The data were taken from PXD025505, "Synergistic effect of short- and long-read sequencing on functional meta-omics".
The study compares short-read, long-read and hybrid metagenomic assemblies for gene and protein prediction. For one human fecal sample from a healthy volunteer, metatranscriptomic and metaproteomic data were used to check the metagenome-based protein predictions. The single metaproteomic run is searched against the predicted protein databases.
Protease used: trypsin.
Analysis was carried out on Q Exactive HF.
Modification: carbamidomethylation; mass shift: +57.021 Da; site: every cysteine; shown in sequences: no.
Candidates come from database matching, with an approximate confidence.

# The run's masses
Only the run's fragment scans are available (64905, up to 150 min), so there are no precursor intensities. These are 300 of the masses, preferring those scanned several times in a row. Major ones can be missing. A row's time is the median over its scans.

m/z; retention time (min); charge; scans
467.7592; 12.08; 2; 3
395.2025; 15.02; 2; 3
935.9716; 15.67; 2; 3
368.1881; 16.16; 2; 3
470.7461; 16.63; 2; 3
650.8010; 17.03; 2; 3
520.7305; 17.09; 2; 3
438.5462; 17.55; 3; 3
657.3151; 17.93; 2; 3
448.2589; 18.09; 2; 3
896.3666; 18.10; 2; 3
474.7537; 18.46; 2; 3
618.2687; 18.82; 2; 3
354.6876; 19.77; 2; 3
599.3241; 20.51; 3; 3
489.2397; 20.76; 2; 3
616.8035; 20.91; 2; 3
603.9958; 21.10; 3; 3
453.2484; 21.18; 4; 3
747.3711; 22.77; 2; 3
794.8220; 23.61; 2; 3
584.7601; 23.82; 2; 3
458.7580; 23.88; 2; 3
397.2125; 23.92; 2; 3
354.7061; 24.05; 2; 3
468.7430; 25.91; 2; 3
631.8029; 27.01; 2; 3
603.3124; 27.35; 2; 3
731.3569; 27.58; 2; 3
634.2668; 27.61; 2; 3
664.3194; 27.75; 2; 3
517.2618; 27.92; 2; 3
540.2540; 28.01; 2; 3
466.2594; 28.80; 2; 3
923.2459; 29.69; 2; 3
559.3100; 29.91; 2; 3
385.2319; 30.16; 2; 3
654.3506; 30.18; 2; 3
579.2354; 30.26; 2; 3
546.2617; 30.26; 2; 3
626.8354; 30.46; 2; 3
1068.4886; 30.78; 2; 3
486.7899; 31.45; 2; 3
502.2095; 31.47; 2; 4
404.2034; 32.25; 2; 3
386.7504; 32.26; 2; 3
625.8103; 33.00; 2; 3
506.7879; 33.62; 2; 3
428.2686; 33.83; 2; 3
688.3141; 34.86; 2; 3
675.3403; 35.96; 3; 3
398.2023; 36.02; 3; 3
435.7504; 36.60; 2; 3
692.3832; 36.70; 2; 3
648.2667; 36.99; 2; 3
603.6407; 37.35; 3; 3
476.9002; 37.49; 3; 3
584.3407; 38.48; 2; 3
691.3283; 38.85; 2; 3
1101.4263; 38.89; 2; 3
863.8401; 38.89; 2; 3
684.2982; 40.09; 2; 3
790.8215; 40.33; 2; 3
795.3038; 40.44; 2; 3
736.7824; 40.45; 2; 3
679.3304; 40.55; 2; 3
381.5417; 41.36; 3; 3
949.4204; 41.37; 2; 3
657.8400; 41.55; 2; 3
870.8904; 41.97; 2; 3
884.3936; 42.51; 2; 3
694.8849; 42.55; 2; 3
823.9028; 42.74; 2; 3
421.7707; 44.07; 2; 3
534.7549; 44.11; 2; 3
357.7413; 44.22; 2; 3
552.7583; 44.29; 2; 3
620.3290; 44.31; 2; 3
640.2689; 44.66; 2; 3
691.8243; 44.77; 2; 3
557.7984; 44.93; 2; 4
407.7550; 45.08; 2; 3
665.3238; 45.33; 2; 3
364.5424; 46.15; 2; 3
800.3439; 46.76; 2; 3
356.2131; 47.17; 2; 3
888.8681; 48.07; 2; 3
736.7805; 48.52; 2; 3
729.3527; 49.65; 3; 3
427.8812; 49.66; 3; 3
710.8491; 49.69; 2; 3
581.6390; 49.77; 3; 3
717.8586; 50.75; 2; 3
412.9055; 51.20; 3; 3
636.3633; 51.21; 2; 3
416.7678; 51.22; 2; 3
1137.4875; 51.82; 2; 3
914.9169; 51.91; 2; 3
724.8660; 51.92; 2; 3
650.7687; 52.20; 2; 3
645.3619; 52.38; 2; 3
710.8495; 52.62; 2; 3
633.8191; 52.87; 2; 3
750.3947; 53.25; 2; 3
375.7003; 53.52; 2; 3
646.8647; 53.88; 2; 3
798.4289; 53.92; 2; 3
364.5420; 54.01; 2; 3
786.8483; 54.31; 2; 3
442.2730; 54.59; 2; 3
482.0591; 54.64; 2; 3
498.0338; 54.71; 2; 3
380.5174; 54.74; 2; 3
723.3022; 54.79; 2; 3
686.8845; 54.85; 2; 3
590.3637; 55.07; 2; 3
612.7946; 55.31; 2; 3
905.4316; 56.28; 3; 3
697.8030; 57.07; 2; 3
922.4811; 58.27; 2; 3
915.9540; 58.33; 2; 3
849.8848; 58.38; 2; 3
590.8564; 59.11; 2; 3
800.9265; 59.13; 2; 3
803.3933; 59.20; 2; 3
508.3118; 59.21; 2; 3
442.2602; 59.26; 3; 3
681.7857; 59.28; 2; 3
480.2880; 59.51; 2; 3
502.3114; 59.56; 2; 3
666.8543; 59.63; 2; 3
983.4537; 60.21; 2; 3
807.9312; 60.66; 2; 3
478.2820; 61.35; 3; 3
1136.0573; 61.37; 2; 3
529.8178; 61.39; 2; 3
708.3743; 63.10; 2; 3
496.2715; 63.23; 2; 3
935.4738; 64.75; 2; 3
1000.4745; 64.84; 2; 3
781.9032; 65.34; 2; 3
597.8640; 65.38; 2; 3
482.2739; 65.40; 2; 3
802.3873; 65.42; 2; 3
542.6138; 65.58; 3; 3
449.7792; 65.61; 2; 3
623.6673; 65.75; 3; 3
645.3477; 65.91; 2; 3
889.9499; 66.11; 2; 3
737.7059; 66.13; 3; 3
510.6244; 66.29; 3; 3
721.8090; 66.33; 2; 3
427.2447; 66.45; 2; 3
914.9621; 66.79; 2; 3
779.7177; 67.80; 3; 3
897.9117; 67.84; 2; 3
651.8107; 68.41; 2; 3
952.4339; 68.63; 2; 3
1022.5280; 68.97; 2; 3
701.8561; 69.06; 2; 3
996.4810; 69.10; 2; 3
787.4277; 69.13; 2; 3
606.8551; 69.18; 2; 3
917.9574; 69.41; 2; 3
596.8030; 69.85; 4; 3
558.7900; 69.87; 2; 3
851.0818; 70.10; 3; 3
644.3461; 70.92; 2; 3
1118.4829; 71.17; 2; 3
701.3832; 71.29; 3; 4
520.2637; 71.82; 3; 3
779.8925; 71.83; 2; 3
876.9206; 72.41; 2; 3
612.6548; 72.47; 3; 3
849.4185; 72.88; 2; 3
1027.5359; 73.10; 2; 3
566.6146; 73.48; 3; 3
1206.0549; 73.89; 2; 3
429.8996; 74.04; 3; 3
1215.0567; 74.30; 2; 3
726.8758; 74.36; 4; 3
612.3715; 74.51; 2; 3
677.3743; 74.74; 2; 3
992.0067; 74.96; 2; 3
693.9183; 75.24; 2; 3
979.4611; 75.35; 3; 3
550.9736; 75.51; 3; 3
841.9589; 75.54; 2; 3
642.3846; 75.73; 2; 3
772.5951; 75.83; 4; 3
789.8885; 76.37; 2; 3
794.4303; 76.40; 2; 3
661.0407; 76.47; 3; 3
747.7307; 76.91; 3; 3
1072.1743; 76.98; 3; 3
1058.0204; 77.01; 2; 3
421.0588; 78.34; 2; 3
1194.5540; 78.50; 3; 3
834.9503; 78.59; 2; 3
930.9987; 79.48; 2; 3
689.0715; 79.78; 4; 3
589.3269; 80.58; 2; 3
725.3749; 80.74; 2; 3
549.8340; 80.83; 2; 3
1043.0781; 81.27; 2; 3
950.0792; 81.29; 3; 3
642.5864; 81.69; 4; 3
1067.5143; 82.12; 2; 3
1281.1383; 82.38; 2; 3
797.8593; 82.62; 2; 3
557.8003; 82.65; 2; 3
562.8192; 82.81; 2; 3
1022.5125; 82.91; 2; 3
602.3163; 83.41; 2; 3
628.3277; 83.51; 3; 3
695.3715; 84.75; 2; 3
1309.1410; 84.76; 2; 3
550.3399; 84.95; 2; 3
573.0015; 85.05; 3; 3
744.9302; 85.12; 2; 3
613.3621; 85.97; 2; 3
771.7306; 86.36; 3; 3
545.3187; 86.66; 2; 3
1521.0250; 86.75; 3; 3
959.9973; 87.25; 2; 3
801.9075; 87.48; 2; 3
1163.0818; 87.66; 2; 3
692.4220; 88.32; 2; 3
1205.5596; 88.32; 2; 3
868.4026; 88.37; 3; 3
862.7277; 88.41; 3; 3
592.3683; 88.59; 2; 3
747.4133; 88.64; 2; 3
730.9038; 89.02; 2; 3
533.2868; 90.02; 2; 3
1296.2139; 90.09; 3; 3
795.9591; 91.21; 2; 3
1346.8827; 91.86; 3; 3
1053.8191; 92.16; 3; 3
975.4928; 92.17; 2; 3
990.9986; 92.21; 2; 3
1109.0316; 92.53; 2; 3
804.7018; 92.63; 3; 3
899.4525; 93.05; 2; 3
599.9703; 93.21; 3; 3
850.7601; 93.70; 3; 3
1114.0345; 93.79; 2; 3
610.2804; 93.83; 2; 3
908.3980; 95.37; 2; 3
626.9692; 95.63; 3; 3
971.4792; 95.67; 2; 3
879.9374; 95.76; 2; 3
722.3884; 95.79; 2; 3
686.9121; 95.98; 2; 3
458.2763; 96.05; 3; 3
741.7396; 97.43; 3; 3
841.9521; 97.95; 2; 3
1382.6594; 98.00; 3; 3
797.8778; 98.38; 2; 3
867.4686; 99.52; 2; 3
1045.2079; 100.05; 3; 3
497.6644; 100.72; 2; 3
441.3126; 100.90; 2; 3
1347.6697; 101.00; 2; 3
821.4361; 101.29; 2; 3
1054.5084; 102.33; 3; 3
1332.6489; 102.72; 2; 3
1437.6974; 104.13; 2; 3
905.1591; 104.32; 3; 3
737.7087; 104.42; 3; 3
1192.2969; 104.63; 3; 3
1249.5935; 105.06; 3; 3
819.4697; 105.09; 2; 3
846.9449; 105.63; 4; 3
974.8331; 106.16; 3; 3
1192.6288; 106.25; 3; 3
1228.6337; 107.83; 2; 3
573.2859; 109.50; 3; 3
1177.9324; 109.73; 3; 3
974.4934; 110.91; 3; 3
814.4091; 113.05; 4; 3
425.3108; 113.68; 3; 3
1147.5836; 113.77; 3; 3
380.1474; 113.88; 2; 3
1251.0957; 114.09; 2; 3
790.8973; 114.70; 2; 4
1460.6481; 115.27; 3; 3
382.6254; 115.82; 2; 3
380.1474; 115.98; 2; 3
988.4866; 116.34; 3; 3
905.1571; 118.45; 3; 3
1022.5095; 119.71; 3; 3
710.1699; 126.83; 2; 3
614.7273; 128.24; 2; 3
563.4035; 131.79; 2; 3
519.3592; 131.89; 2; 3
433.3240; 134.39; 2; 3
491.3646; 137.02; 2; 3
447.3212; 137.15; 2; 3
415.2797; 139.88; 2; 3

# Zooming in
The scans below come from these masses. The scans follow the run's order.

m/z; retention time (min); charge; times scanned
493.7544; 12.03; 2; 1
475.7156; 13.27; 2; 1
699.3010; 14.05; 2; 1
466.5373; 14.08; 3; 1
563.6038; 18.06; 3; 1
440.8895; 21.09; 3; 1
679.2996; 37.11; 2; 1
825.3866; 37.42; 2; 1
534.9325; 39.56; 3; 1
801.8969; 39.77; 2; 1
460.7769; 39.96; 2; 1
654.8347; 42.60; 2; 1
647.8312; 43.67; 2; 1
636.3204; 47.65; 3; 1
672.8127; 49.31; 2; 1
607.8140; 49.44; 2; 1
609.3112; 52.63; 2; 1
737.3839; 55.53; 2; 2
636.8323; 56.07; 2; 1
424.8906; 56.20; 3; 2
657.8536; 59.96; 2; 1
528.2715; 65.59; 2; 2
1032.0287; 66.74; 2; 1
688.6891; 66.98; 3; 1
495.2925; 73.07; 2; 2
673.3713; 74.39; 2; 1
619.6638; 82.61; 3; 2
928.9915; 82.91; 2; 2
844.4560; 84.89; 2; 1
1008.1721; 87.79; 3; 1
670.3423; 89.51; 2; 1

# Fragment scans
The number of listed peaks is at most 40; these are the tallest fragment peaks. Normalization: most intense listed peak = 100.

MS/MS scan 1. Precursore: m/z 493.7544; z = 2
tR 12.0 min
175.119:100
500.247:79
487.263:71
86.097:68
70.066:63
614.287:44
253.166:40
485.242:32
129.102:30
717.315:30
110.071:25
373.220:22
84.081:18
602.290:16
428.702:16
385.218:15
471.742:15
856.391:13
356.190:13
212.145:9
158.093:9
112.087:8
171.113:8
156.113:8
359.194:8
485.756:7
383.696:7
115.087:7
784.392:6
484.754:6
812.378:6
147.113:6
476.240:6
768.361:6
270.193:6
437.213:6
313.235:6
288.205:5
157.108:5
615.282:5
Likeliest peptide: IRDDNPTR (firm)
What each peak is:
ion	m/z
imm(P)	70.07
imm(L/I)	86.10
imm(R-NH3)	112.09
y1-H2O	157.11
y1-NH3	158.09
y1	175.12
b2-NH3	253.17
b2	270.19
y3-NH3	356.19
y3	373.22
b3	385.22
y7-NH3²⁺	428.70
y7²⁺	437.21
p-H2O²⁺	484.75
p-NH3²⁺	485.24
y4	487.26
b4	500.25
y5	602.29
b5	614.29
y6	717.32
y7-NH3	856.39

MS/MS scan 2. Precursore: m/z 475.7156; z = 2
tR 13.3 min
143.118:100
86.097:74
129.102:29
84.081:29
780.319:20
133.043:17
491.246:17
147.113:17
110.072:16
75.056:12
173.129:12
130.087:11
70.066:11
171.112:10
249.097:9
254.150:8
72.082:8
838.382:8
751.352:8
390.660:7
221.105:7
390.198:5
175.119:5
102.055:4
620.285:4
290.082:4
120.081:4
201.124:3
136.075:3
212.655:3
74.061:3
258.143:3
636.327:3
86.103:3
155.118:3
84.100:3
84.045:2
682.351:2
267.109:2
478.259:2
Likeliest peptide: no confident match

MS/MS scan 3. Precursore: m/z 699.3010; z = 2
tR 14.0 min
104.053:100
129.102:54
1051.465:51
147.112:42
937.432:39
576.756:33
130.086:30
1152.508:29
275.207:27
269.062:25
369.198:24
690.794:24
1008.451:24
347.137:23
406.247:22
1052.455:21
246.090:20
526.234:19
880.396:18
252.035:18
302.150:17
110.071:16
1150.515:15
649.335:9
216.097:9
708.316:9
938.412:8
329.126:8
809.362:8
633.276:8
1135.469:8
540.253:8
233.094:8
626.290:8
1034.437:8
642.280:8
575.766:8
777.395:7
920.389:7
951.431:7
Likeliest peptide: GGMTNCQNEMKK (firm)
What each peak is:
ion	m/z
imm(M)	104.05
y1-H2O	129.10
y1-NH3	130.09
y1	147.11
internal TN	216.10
internal MT	233.09
b3	246.09
y2	275.21
b4-H2O	329.13
b4	347.14
y3	406.25
y8²⁺	526.23
y9²⁺	576.76
y10-H2O²⁺	633.28
y10²⁺	642.28
y5	649.34
p-NH3²⁺	690.79
y6	777.40
y7-NH3	920.39
y7	937.43
y8-NH3	1034.44
y8	1051.47
y9-NH3	1135.47
y9	1152.51

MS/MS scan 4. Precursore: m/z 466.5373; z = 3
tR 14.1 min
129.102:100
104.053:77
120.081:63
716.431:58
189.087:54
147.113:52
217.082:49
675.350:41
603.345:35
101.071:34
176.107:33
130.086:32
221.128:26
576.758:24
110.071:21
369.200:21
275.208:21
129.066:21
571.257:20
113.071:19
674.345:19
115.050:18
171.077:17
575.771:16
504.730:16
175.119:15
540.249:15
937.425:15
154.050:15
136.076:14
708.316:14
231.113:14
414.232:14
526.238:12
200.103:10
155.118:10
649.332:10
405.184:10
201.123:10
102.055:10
Same neutral mass as scan 3, at another charge and at about the same time. The peaks in common include that scan's y1, y2, y5, y7, y8²⁺ and y9²⁺.
Likeliest peptide: GGMTNCQNEMKK (firm)
What each peak is:
ion	m/z
imm(Q)	101.07
imm(E)	102.06
imm(M)	104.05
b2	115.05
y1-H2O	129.10
y1-NH3	130.09
y1	147.11
y2	275.21
y8²⁺	526.24
y9²⁺	576.76
y5	649.33
y7	937.43

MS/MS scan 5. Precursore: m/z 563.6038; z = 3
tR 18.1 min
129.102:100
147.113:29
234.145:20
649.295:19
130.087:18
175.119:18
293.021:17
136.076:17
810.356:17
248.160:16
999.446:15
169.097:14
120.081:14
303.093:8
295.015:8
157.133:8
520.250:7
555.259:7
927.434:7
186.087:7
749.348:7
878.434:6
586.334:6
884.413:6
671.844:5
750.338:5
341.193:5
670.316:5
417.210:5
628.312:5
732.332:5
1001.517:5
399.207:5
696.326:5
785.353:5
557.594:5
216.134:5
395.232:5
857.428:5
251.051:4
Likeliest peptide: YRAEETKNGEEFSK with an M+1 precursor (firm)
What each peak is:
ion	m/z
imm(F)	120.08
y1-H2O	129.10
y1-NH3	130.09
imm(Y)	136.08
y1	147.11
y2-H2O	216.13
y2	234.15
b4	520.25
p-NH3³⁺	557.59
b5	649.30
y6	696.33
b6-H2O	732.33
b6	750.34
y7	810.36
b7	878.43

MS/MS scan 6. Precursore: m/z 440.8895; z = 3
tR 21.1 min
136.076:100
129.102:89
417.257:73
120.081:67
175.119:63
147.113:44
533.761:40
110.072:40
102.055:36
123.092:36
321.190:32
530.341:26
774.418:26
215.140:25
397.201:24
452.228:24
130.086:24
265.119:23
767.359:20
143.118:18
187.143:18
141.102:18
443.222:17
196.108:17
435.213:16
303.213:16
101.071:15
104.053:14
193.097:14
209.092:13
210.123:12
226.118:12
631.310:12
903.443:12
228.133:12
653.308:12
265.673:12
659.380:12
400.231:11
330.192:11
Likeliest peptide: no peptide assigned

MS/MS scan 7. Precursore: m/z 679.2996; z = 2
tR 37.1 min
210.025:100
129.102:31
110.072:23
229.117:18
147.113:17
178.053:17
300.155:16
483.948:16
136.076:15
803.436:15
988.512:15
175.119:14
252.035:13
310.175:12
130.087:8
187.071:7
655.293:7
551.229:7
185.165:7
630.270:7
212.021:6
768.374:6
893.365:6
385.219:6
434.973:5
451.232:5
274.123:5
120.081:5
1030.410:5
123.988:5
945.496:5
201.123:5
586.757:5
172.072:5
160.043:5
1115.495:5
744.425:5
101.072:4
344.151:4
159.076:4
Likeliest peptide: AGNTDMIESEYK (firm)
What each peak is:
ion	m/z
a2	101.07
y1-H2O	129.10
y1-NH3	130.09
imm(Y)	136.08
y1	147.11
y2	310.18
b4	344.15
y5	655.29
y6	768.37
b10-H2O	1030.41
y9	1115.50

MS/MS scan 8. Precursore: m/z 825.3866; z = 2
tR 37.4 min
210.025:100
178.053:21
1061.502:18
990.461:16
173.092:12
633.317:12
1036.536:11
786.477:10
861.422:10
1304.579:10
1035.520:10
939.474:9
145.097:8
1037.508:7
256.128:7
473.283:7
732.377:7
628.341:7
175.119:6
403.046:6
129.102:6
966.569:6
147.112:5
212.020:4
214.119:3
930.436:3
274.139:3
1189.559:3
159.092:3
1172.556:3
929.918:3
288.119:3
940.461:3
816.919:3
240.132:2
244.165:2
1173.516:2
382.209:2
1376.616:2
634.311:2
Likeliest peptide: TATADQAEEVCGQIR with an M+1 precursor (firm)
What each peak is:
ion	m/z
a2	145.10
b2	173.09
y1	175.12
b3-H2O	256.13
b3	274.14
internal TAD	288.12
y4	473.28
y5	633.32
y6	732.38
y7	861.42
y8	990.46
y9	1061.50
y10	1189.56
y11	1304.58

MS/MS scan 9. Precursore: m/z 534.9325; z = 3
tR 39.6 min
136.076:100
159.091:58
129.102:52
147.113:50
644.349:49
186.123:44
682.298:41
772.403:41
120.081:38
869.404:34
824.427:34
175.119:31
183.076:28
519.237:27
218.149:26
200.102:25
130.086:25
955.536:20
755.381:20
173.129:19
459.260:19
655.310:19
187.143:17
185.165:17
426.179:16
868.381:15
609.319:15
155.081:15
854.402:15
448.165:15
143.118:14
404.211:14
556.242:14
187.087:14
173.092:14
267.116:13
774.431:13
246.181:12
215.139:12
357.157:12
Likeliest peptide: MGCVIQAAQGQNVAR (good)
What each peak is:
ion	m/z
y1	175.12
b4	448.17
y4	459.26
y6	644.35
y7-NH3	755.38
y7	772.40

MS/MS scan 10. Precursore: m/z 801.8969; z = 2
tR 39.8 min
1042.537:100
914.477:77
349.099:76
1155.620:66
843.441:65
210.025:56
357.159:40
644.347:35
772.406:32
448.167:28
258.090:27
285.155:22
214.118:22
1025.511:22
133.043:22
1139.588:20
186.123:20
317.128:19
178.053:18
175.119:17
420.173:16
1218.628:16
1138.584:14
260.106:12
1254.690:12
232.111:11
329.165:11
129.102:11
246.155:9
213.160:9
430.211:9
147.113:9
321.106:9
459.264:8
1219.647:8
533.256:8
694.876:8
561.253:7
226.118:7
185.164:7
Same neutral mass as scan 9, at another charge and at about the same time. Recurring here: scan 9's b4, y1, y4, y6 and y7.
Likeliest peptide: MGCVIQAAQGQNVAR (firm)
What each peak is:
ion	m/z
imm(C(cam))	133.04
y1	175.12
internal VI-CO	185.16
internal NV-CO	186.12
internal VI	213.16
internal NV	214.12
internal CV-CO	232.11
y2	246.16
internal CV	260.11
internal NVA	285.16
internal GCV	317.13
a3	321.11
b3	349.10
a4	420.17
internal GCVI	430.21
b4	448.17
y4	459.26
a5	533.26
b5	561.25
y6	644.35
y7	772.41
y8	843.44
y9	914.48
y10-NH3	1025.51
y10	1042.54
y11	1155.62
y12	1254.69

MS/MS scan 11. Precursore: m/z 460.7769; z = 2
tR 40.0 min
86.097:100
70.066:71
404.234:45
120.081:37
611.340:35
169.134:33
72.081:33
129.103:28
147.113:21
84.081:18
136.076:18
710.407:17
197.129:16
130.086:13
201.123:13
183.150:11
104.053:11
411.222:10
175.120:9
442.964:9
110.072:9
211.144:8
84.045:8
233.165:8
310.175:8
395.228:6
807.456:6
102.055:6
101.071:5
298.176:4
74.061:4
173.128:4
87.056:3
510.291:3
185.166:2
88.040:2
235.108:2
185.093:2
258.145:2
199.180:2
Likeliest peptide: LPVTVTYK (firm)
What each peak is:
ion	m/z
imm(P)	70.07
imm(V)	72.08
imm(T)	74.06
imm(K-NH3)	84.08
imm(L/I)	86.10
y1-H2O	129.10
y1-NH3	130.09
imm(Y)	136.08
y1	147.11
internal PV-CO	169.13
internal VT-CO	173.13
a2	183.15
internal PV	197.13
internal VT	201.12
b2	211.14
internal PVT	298.18
y2	310.18
y7-H2O²⁺	395.23
y7²⁺	404.23
y3	411.22
y4	510.29
y5	611.34
y6	710.41
y7	807.46

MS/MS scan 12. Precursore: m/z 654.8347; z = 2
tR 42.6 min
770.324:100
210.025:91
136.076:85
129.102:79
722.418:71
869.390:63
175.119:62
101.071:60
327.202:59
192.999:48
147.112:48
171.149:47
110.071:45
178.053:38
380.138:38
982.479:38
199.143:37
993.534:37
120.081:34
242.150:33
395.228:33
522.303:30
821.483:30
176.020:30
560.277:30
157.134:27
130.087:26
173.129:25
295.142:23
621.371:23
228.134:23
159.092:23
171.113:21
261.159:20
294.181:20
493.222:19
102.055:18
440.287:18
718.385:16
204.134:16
Likeliest peptide: GGGGSGDVTVAYIR (good)
What each peak is:
ion	m/z
imm(Y)	136.08
y1	175.12
y4	522.30
y5	621.37
y6	722.42
y7	821.48
y9	993.53

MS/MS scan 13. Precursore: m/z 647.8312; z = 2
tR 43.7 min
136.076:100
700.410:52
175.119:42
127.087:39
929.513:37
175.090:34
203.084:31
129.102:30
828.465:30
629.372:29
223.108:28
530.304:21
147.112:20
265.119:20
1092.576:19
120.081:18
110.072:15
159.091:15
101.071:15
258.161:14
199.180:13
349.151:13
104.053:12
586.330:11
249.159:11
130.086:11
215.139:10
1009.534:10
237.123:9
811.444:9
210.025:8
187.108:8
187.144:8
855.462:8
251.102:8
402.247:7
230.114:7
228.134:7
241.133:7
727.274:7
Likeliest peptide: AMYTQAVQNIR (firm)
What each peak is:
ion	m/z
imm(Q)	101.07
imm(M)	104.05
imm(Y)	136.08
a2	175.09
y1	175.12
b2	203.08
internal VQ	228.13
internal TQ	230.11
internal YT-CO	237.12
internal YT	265.12
y3	402.25
y4	530.30
y5	629.37
y6	700.41
y7-NH3	811.44
y7	828.47
y8	929.51
y9	1092.58

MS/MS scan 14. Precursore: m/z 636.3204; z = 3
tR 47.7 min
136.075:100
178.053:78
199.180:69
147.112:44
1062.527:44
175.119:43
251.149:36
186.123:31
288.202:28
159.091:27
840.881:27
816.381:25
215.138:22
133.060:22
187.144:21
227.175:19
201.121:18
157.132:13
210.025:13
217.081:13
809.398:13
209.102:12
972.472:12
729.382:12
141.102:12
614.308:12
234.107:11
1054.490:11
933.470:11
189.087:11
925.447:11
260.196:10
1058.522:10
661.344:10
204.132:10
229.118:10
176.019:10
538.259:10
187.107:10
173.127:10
Likeliest peptide: ILDTTSDVEEQKEMLR (good)
What each peak is:
ion	m/z
y1	175.12
a2	199.18
b2	227.18
y2	288.20
y14²⁺	840.88
y7	933.47
y8	1062.53

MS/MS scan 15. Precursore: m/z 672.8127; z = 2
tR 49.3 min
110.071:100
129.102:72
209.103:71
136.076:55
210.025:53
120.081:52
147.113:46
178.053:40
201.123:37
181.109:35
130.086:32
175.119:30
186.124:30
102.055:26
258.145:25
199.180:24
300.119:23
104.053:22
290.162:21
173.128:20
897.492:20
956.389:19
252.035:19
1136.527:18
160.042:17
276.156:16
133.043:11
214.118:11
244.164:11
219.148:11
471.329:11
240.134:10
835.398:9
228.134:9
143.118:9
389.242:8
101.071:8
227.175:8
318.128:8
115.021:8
Likeliest peptide: HAVSDWMEIEK (good)
What each peak is:
ion	m/z
imm(E)	102.06
imm(M)	104.05
imm(H)	110.07
y1-H2O	129.10
y1-NH3	130.09
y1	147.11
a2	181.11
b2	209.10
y2-H2O	258.15
y2	276.16
b3-H2O	290.16
internal WM	318.13
y3	389.24
y6	835.40
b8	956.39
y9	1136.53

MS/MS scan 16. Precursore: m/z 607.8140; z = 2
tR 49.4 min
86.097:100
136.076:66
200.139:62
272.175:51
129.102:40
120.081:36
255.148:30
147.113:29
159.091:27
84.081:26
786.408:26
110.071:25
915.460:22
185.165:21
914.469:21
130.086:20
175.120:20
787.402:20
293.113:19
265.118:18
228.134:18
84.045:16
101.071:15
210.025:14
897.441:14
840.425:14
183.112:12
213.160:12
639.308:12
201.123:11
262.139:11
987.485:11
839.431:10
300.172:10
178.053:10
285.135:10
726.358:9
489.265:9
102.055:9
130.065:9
Likeliest peptide: NLFDHVNIDK (firm)
What each peak is:
ion	m/z
imm(K-NH3)	84.08
imm(L/I)	86.10
imm(H)	110.07
imm(F)	120.08
y1-H2O	129.10
y1-NH3	130.09
y1	147.11
a2	200.14
b2	228.13
y2	262.14
y4	489.27
b6	726.36
y7	840.43
y8	987.49

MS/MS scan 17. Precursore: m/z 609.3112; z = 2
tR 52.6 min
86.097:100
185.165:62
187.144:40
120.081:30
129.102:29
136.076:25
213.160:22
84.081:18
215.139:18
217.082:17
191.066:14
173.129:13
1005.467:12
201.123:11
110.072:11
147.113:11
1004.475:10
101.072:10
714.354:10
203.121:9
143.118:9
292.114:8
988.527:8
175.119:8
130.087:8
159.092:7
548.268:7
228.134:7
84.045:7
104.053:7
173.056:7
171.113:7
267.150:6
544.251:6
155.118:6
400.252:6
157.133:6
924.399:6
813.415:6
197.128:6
Likeliest peptide: VLNDKWGITDG (fair)
What each peak is:
ion	m/z
imm(K-NH3)	84.08
imm(L/I)	86.10
imm(W)	159.09
y2-H2O	173.06
a2	185.17
y2	191.07
b2	213.16
y3	292.11
internal NDKW	544.25
y9	1005.47

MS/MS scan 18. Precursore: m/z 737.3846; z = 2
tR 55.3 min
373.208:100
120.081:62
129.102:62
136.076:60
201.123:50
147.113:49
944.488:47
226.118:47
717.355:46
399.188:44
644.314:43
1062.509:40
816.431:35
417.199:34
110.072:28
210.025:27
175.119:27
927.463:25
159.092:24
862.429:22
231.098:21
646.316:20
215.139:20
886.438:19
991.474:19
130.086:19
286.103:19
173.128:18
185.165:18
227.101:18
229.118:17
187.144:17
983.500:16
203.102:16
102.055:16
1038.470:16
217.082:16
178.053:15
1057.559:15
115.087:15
Likeliest peptide: LSDTIQVACLPEK (firm)
What each peak is:
ion	m/z
imm(E)	102.06
y1-H2O	129.10
y1-NH3	130.09
y1	147.11
a2	173.13
internal TI-CO	187.14
b2	201.12
internal TI	215.14
internal DT	217.08
internal PE	227.10
y3	373.21
b4-H2O	399.19
b4	417.20
y5	646.32
y6	717.36
y7	816.43
y8-NH3	927.46
y8	944.49
y9	1057.56

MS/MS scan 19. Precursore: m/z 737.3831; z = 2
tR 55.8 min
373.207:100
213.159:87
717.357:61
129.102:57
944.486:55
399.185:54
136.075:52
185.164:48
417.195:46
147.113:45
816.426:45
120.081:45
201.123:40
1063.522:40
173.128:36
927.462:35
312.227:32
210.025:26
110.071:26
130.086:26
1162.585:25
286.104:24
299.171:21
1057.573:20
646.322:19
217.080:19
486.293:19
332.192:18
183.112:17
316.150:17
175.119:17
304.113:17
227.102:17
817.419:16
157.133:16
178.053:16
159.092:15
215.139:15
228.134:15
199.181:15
Same precursor as scan 18. Recurring here: that scan's b4, y1, y3, y5, y6, y7, y8 and y9.
Likeliest peptide: LSDTIQVACLPEK (firm)
What each peak is:
ion	m/z
y1-H2O	129.10
y1-NH3	130.09
y1	147.11
a2	173.13
b2-H2O	183.11
b2	201.12
internal TI	215.14
internal DT	217.08
internal PE	227.10
internal QV	228.13
internal SDT-H2O	286.10
internal QVA	299.17
internal SDT	304.11
b3	316.15
y3	373.21
b4-H2O	399.19
b4	417.20
y4	486.29
y5	646.32
y6	717.36
y7	816.43
y8-NH3	927.46
y8	944.49
y9	1057.57

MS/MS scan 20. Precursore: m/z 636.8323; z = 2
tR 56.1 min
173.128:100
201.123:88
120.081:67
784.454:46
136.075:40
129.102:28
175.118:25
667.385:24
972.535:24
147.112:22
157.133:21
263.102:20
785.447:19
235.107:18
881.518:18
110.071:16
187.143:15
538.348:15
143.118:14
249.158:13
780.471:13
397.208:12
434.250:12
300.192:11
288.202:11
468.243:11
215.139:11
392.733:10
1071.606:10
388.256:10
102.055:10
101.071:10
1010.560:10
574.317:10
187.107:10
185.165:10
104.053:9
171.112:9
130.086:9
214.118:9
Likeliest peptide: FDETIELHLR (firm)
What each peak is:
ion	m/z
imm(E)	102.06
imm(H)	110.07
imm(F)	120.08
y1	175.12
a2	235.11
b2	263.10
y2	288.20
y4	538.35
y5	667.39
y6	780.47
y7	881.52
y8	1010.56
Probable co-eluting peptide: SIVSTPLADAVAK, charge 2, m/z 636.37; its peaks: y1 147.11, b2 201.12, b3 300.19, y4 388.26, y6 574.32, y8 784.45, y10 972.54, y11 1071.61

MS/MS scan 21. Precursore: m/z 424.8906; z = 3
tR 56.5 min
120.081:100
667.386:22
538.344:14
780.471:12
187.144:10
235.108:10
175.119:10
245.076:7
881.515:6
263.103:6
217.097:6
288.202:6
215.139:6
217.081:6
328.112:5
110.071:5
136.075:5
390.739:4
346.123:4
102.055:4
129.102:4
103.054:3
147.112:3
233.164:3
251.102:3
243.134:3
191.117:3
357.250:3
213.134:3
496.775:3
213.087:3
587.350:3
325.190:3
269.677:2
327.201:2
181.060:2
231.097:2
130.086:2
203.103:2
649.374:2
The same neutral mass as scan 20, at another charge and at about the same time. Shared peaks include scan 20's b2, y1, y2, y4, y5, y6 and y7.
Likeliest peptide: FDETIELHLR (firm)
What each peak is:
ion	m/z
imm(E)	102.06
imm(H)	110.07
imm(F)	120.08
y1	175.12
internal TI-CO	187.14
internal ET-CO	203.10
internal ET-H2O	213.09
y3²⁺	213.13
internal TI	215.14
internal DE-CO	217.08
internal ET	231.10
a2	235.11
internal IE	243.13
internal DE	245.08
b2	263.10
y4²⁺	269.68
y2	288.20
y5-H2O²⁺	325.19
internal DET-H2O	328.11
internal DET	346.12
y6²⁺	390.74
y8-H2O²⁺	496.78
y4	538.34
y5-H2O	649.37
y5	667.39
y6	780.47
y7	881.52

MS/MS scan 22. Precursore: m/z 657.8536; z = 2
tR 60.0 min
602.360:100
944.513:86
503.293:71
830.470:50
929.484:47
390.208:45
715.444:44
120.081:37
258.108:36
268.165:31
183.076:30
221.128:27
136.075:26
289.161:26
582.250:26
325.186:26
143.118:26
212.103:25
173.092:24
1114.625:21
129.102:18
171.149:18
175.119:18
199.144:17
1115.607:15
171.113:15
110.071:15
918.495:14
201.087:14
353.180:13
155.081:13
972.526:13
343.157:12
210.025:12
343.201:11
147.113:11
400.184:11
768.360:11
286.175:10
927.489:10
Likeliest peptide: EAGLNDIVLTGGR (firm)
What each peak is:
ion	m/z
internal GL-CO	143.12
internal GL	171.11
a2	173.09
y1	175.12
b2-H2O	183.08
b2	201.09
b3	258.11
y3	289.16
b4-H2O	353.18
y4	390.21
internal GLND	400.18
y5	503.29
b6-H2O	582.25
y6	602.36
y7	715.44
y8	830.47
y9-NH3	927.49
y9	944.51
y11	1114.63

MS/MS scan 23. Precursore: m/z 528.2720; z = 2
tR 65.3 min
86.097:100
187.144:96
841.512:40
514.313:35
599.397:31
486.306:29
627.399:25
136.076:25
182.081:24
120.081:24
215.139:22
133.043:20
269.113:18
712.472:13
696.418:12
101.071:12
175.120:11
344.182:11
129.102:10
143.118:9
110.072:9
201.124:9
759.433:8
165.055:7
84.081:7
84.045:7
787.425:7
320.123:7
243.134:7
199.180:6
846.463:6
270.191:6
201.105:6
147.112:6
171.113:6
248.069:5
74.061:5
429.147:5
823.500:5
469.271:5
Likeliest peptide: RLPFICSY (firm)
What each peak is:
ion	m/z
imm(L/I)	86.10
imm(F)	120.08
imm(C(cam))	133.04
imm(Y)	136.08
y1	182.08
y2	269.11
b2	270.19
y3	429.15
b4	514.31
b5	627.40
a6	759.43
b6	787.43

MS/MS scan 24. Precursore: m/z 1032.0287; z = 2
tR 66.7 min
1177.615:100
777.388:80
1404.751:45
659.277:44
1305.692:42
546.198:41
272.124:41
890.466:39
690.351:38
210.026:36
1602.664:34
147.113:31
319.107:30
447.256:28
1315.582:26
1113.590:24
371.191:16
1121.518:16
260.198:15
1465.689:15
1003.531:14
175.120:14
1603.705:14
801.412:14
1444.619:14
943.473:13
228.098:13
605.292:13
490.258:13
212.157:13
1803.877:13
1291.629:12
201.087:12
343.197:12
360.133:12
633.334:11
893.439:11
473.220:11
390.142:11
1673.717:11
Likeliest peptide: ADACQIVKPAFSLTADDIK (good)
What each peak is:
ion	m/z
y1	147.11
y2	260.20
internal ACQ	360.13
y4-NH3	473.22
y4	490.26
b5	546.20
b6	659.28
b17-H2O²⁺	893.44
y11	1177.62
y12	1305.69
y13	1404.75
b17	1803.88

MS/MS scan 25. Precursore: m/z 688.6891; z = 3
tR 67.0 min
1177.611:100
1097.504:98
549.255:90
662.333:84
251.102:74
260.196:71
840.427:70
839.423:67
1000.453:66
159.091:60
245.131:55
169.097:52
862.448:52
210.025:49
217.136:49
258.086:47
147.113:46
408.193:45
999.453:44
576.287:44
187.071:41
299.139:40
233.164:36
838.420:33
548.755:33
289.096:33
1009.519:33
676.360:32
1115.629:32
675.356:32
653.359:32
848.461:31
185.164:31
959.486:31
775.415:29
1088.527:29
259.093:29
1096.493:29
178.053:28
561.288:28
Likeliest peptide: ADACQIVKPAFSLTADDIK with an M+1 precursor (firm)
What each peak is:
ion	m/z
y1	147.11
b2	187.07
y2	260.20
y5	561.29
y12²⁺	653.36
y6	662.33
y7	775.42
y8	862.45
y9	1009.52
y11	1177.61

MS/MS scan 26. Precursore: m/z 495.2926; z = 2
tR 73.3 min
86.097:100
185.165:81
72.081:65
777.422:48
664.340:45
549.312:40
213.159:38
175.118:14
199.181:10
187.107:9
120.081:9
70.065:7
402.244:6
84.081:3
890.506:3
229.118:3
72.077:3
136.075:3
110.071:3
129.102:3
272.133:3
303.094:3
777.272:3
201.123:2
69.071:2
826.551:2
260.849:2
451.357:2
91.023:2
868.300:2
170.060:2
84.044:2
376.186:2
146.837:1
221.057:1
Likeliest peptide: VLIDFLNR (firm)
What each peak is:
ion	m/z
imm(V)	72.08
imm(L/I)	86.10
imm(F)	120.08
y1	175.12
a2	185.17
internal ID-CO	201.12
b2	213.16
internal ID	229.12
y2-NH3	272.13
internal IDF	376.19
y3	402.24
y4	549.31
y5	664.34
y6	777.42
y7	890.51

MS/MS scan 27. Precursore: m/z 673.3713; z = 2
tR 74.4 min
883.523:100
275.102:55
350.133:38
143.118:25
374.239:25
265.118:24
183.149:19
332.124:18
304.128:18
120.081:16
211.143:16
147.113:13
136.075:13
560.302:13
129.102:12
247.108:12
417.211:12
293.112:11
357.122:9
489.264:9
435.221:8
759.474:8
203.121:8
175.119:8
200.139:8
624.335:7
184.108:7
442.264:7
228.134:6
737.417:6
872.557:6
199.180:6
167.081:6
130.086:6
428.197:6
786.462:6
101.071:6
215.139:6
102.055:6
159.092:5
Likeliest peptide: EYGIPIIADGGIK (firm)
What each peak is:
ion	m/z
a1	102.06
y1-H2O	129.10
y1-NH3	130.09
imm(Y)	136.08
y1	147.11
internal IP-CO	183.15
internal IP	211.14
internal GGI	228.13
a2	265.12
b2-H2O	275.10
b2	293.11
b3-H2O	332.12
b3	350.13
y4	374.24
y9²⁺	442.26
y5	489.26
y6	560.30
y8	786.46
y9	883.52

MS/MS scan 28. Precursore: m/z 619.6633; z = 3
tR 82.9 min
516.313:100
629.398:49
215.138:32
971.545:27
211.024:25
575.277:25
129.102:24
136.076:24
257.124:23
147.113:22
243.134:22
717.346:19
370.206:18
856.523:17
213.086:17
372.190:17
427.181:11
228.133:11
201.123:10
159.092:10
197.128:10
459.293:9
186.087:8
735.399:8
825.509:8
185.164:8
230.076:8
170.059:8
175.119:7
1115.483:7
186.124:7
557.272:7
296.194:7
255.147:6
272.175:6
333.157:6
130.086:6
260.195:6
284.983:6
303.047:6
Likeliest peptide: ELFANPDVDGGLIGGAALK (firm)
What each peak is:
ion	m/z
y1-H2O	129.10
y1-NH3	130.09
y1	147.11
internal AN	186.09
internal PD	213.09
a2	215.14
internal GGL	228.13
internal DGG	230.08
b2	243.13
internal GGAA	257.12
y2	260.20
internal FAN	333.16
b3-H2O	372.19
internal PDVD	427.18
y5	459.29
y6	516.31
b5-H2O	557.27
b5	575.28
y7	629.40
y10	856.52
y11	971.55
b11	1115.48

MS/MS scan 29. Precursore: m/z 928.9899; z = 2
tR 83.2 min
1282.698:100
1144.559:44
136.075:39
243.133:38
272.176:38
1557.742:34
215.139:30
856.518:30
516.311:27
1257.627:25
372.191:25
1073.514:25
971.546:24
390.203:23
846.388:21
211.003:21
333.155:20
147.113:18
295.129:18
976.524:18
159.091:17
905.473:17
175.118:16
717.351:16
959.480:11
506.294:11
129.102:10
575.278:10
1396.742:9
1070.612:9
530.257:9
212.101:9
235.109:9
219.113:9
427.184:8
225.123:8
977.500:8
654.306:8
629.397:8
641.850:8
The same neutral mass as scan 28, in a different charge state and at about the same time. Recurring here: scan 28's b2, b5, y1, y6, y7, y10 and y11.
Likeliest peptide: ELFANPDVDGGLIGGAALK (firm)
What each peak is:
ion	m/z
y1-H2O	129.10
y1	147.11
internal NP	212.10
a2	215.14
internal FA	219.11
b2-H2O	225.12
b2	243.13
internal FAN	333.16
b3-H2O	372.19
b3	390.20
y6	516.31
b5	575.28
y7	629.40
y14²⁺	641.85
y10	856.52
y11	971.55
y12	1070.61
y14	1282.70
y15	1396.74

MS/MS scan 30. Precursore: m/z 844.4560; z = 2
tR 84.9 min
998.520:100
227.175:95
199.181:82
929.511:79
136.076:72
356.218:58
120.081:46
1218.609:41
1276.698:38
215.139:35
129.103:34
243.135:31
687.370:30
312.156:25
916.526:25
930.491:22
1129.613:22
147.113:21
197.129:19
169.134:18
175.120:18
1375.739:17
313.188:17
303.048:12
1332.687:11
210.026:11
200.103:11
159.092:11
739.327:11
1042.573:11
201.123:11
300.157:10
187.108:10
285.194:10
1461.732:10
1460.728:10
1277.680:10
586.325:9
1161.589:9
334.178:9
Likeliest peptide: ILEIGYPVDTYYLK with an M+1 precursor (firm)
What each peak is:
ion	m/z
y1-H2O	129.10
imm(Y)	136.08
y1	147.11
internal PV-CO	169.13
internal PV	197.13
a2	199.18
internal LE-CO	215.14
b2	227.18
internal LE	243.14
internal EIG	300.16
internal PVD	312.16
internal IGY	334.18
b3	356.22
y4	586.33
y5	687.37
internal PVDTYY	739.33
y8	998.52
y9	1161.59
y10	1218.61
y12	1460.73
y12 iso1	1461.73

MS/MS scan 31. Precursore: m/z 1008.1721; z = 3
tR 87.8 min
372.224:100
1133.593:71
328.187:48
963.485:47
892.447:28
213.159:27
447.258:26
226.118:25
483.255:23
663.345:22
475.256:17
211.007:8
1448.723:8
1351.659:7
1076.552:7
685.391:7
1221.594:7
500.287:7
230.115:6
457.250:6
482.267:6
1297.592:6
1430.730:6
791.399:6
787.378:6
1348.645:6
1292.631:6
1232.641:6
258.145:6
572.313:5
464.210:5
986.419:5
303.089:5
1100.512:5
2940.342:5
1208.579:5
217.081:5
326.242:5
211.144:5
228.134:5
Likeliest peptide: IVDFPLSNCVNSNIDTVGIATQYQPQK with an M+1 precursor (fair); IVDFPLSNCVNSDIDTVGIATQYQPQK (speculative)
What each peak is (top candidate):
ion	m/z
internal PL	211.14
b2	213.16
internal DT	217.08
internal QP	226.12
internal NI	228.13
internal TQ	230.12
y2-NH3	258.15
b3	328.19
y3	372.22
a4	447.26
b4-H2O	457.25
internal ATQY	464.21
b4	475.26
y4-NH3	483.26
y4	500.29
b5	572.31
y5	663.35
b6	685.39
y6	791.40
y7	892.45
y8	963.49
y9	1076.55
y10	1133.59
y11	1232.64
y13-H2O	1430.73
y13	1448.72

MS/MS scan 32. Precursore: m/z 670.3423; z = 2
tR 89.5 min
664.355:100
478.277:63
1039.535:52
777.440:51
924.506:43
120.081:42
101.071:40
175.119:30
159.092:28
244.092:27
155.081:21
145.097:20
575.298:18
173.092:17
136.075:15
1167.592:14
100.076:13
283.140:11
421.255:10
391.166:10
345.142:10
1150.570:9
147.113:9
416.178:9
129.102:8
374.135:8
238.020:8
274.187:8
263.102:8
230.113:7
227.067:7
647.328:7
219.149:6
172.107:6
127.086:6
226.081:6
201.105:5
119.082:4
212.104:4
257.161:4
Likeliest peptide: ATQDFLWGFVR (firm)
What each peak is:
ion	m/z
imm(Q)	101.07
imm(F)	120.08
a2	145.10
b2-H2O	155.08
imm(W)	159.09
b2	173.09
y1	175.12
internal TQ-H2O	212.10
internal TQ	230.11
internal QD	244.09
y2-NH3	257.16
internal DF	263.10
y2	274.19
b3-H2O	283.14
internal TQD	345.14
b4	416.18
y3	421.26
y4	478.28
y9-H2O²⁺	575.30
y5-NH3	647.33
y5	664.36
y6	777.44
y7	924.51
y8	1039.54
y9-NH3	1150.57
y9	1167.59

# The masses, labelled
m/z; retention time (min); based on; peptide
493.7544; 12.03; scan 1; IRDDNPTR
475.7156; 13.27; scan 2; unassigned
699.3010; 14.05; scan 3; GGMTNCQNEMKK
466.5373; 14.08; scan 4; GGMTNCQNEMKK
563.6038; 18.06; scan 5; YRAEETKNGEEFSK with an M+1 precursor
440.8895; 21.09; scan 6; unassigned
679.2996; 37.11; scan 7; AGNTDMIESEYK
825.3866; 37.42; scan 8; TATADQAEEVCGQIR with an M+1 precursor
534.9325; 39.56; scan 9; MGCVIQAAQGQNVAR
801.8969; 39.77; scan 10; MGCVIQAAQGQNVAR
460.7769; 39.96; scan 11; LPVTVTYK
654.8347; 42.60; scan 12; GGGGSGDVTVAYIR
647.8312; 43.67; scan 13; AMYTQAVQNIR
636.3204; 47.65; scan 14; ILDTTSDVEEQKEMLR
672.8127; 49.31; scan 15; HAVSDWMEIEK
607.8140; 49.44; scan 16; NLFDHVNIDK
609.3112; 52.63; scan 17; VLNDKWGITDG (uncertain)
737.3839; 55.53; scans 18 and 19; LSDTIQVACLPEK
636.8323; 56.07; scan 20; FDETIELHLR
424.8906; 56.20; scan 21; FDETIELHLR
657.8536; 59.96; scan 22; EAGLNDIVLTGGR
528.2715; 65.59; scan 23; RLPFICSY
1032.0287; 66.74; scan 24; ADACQIVKPAFSLTADDIK
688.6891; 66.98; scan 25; ADACQIVKPAFSLTADDIK with an M+1 precursor
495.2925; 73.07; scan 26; VLIDFLNR
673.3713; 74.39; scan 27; EYGIPIIADGGIK
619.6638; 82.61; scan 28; ELFANPDVDGGLIGGAALK
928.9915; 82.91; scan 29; ELFANPDVDGGLIGGAALK
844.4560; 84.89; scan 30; ILEIGYPVDTYYLK with an M+1 precursor
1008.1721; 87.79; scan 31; IVDFPLSNCVNSNIDTVGIATQYQPQK with an M+1 precursor (uncertain)
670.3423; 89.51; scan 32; ATQDFLWGFVR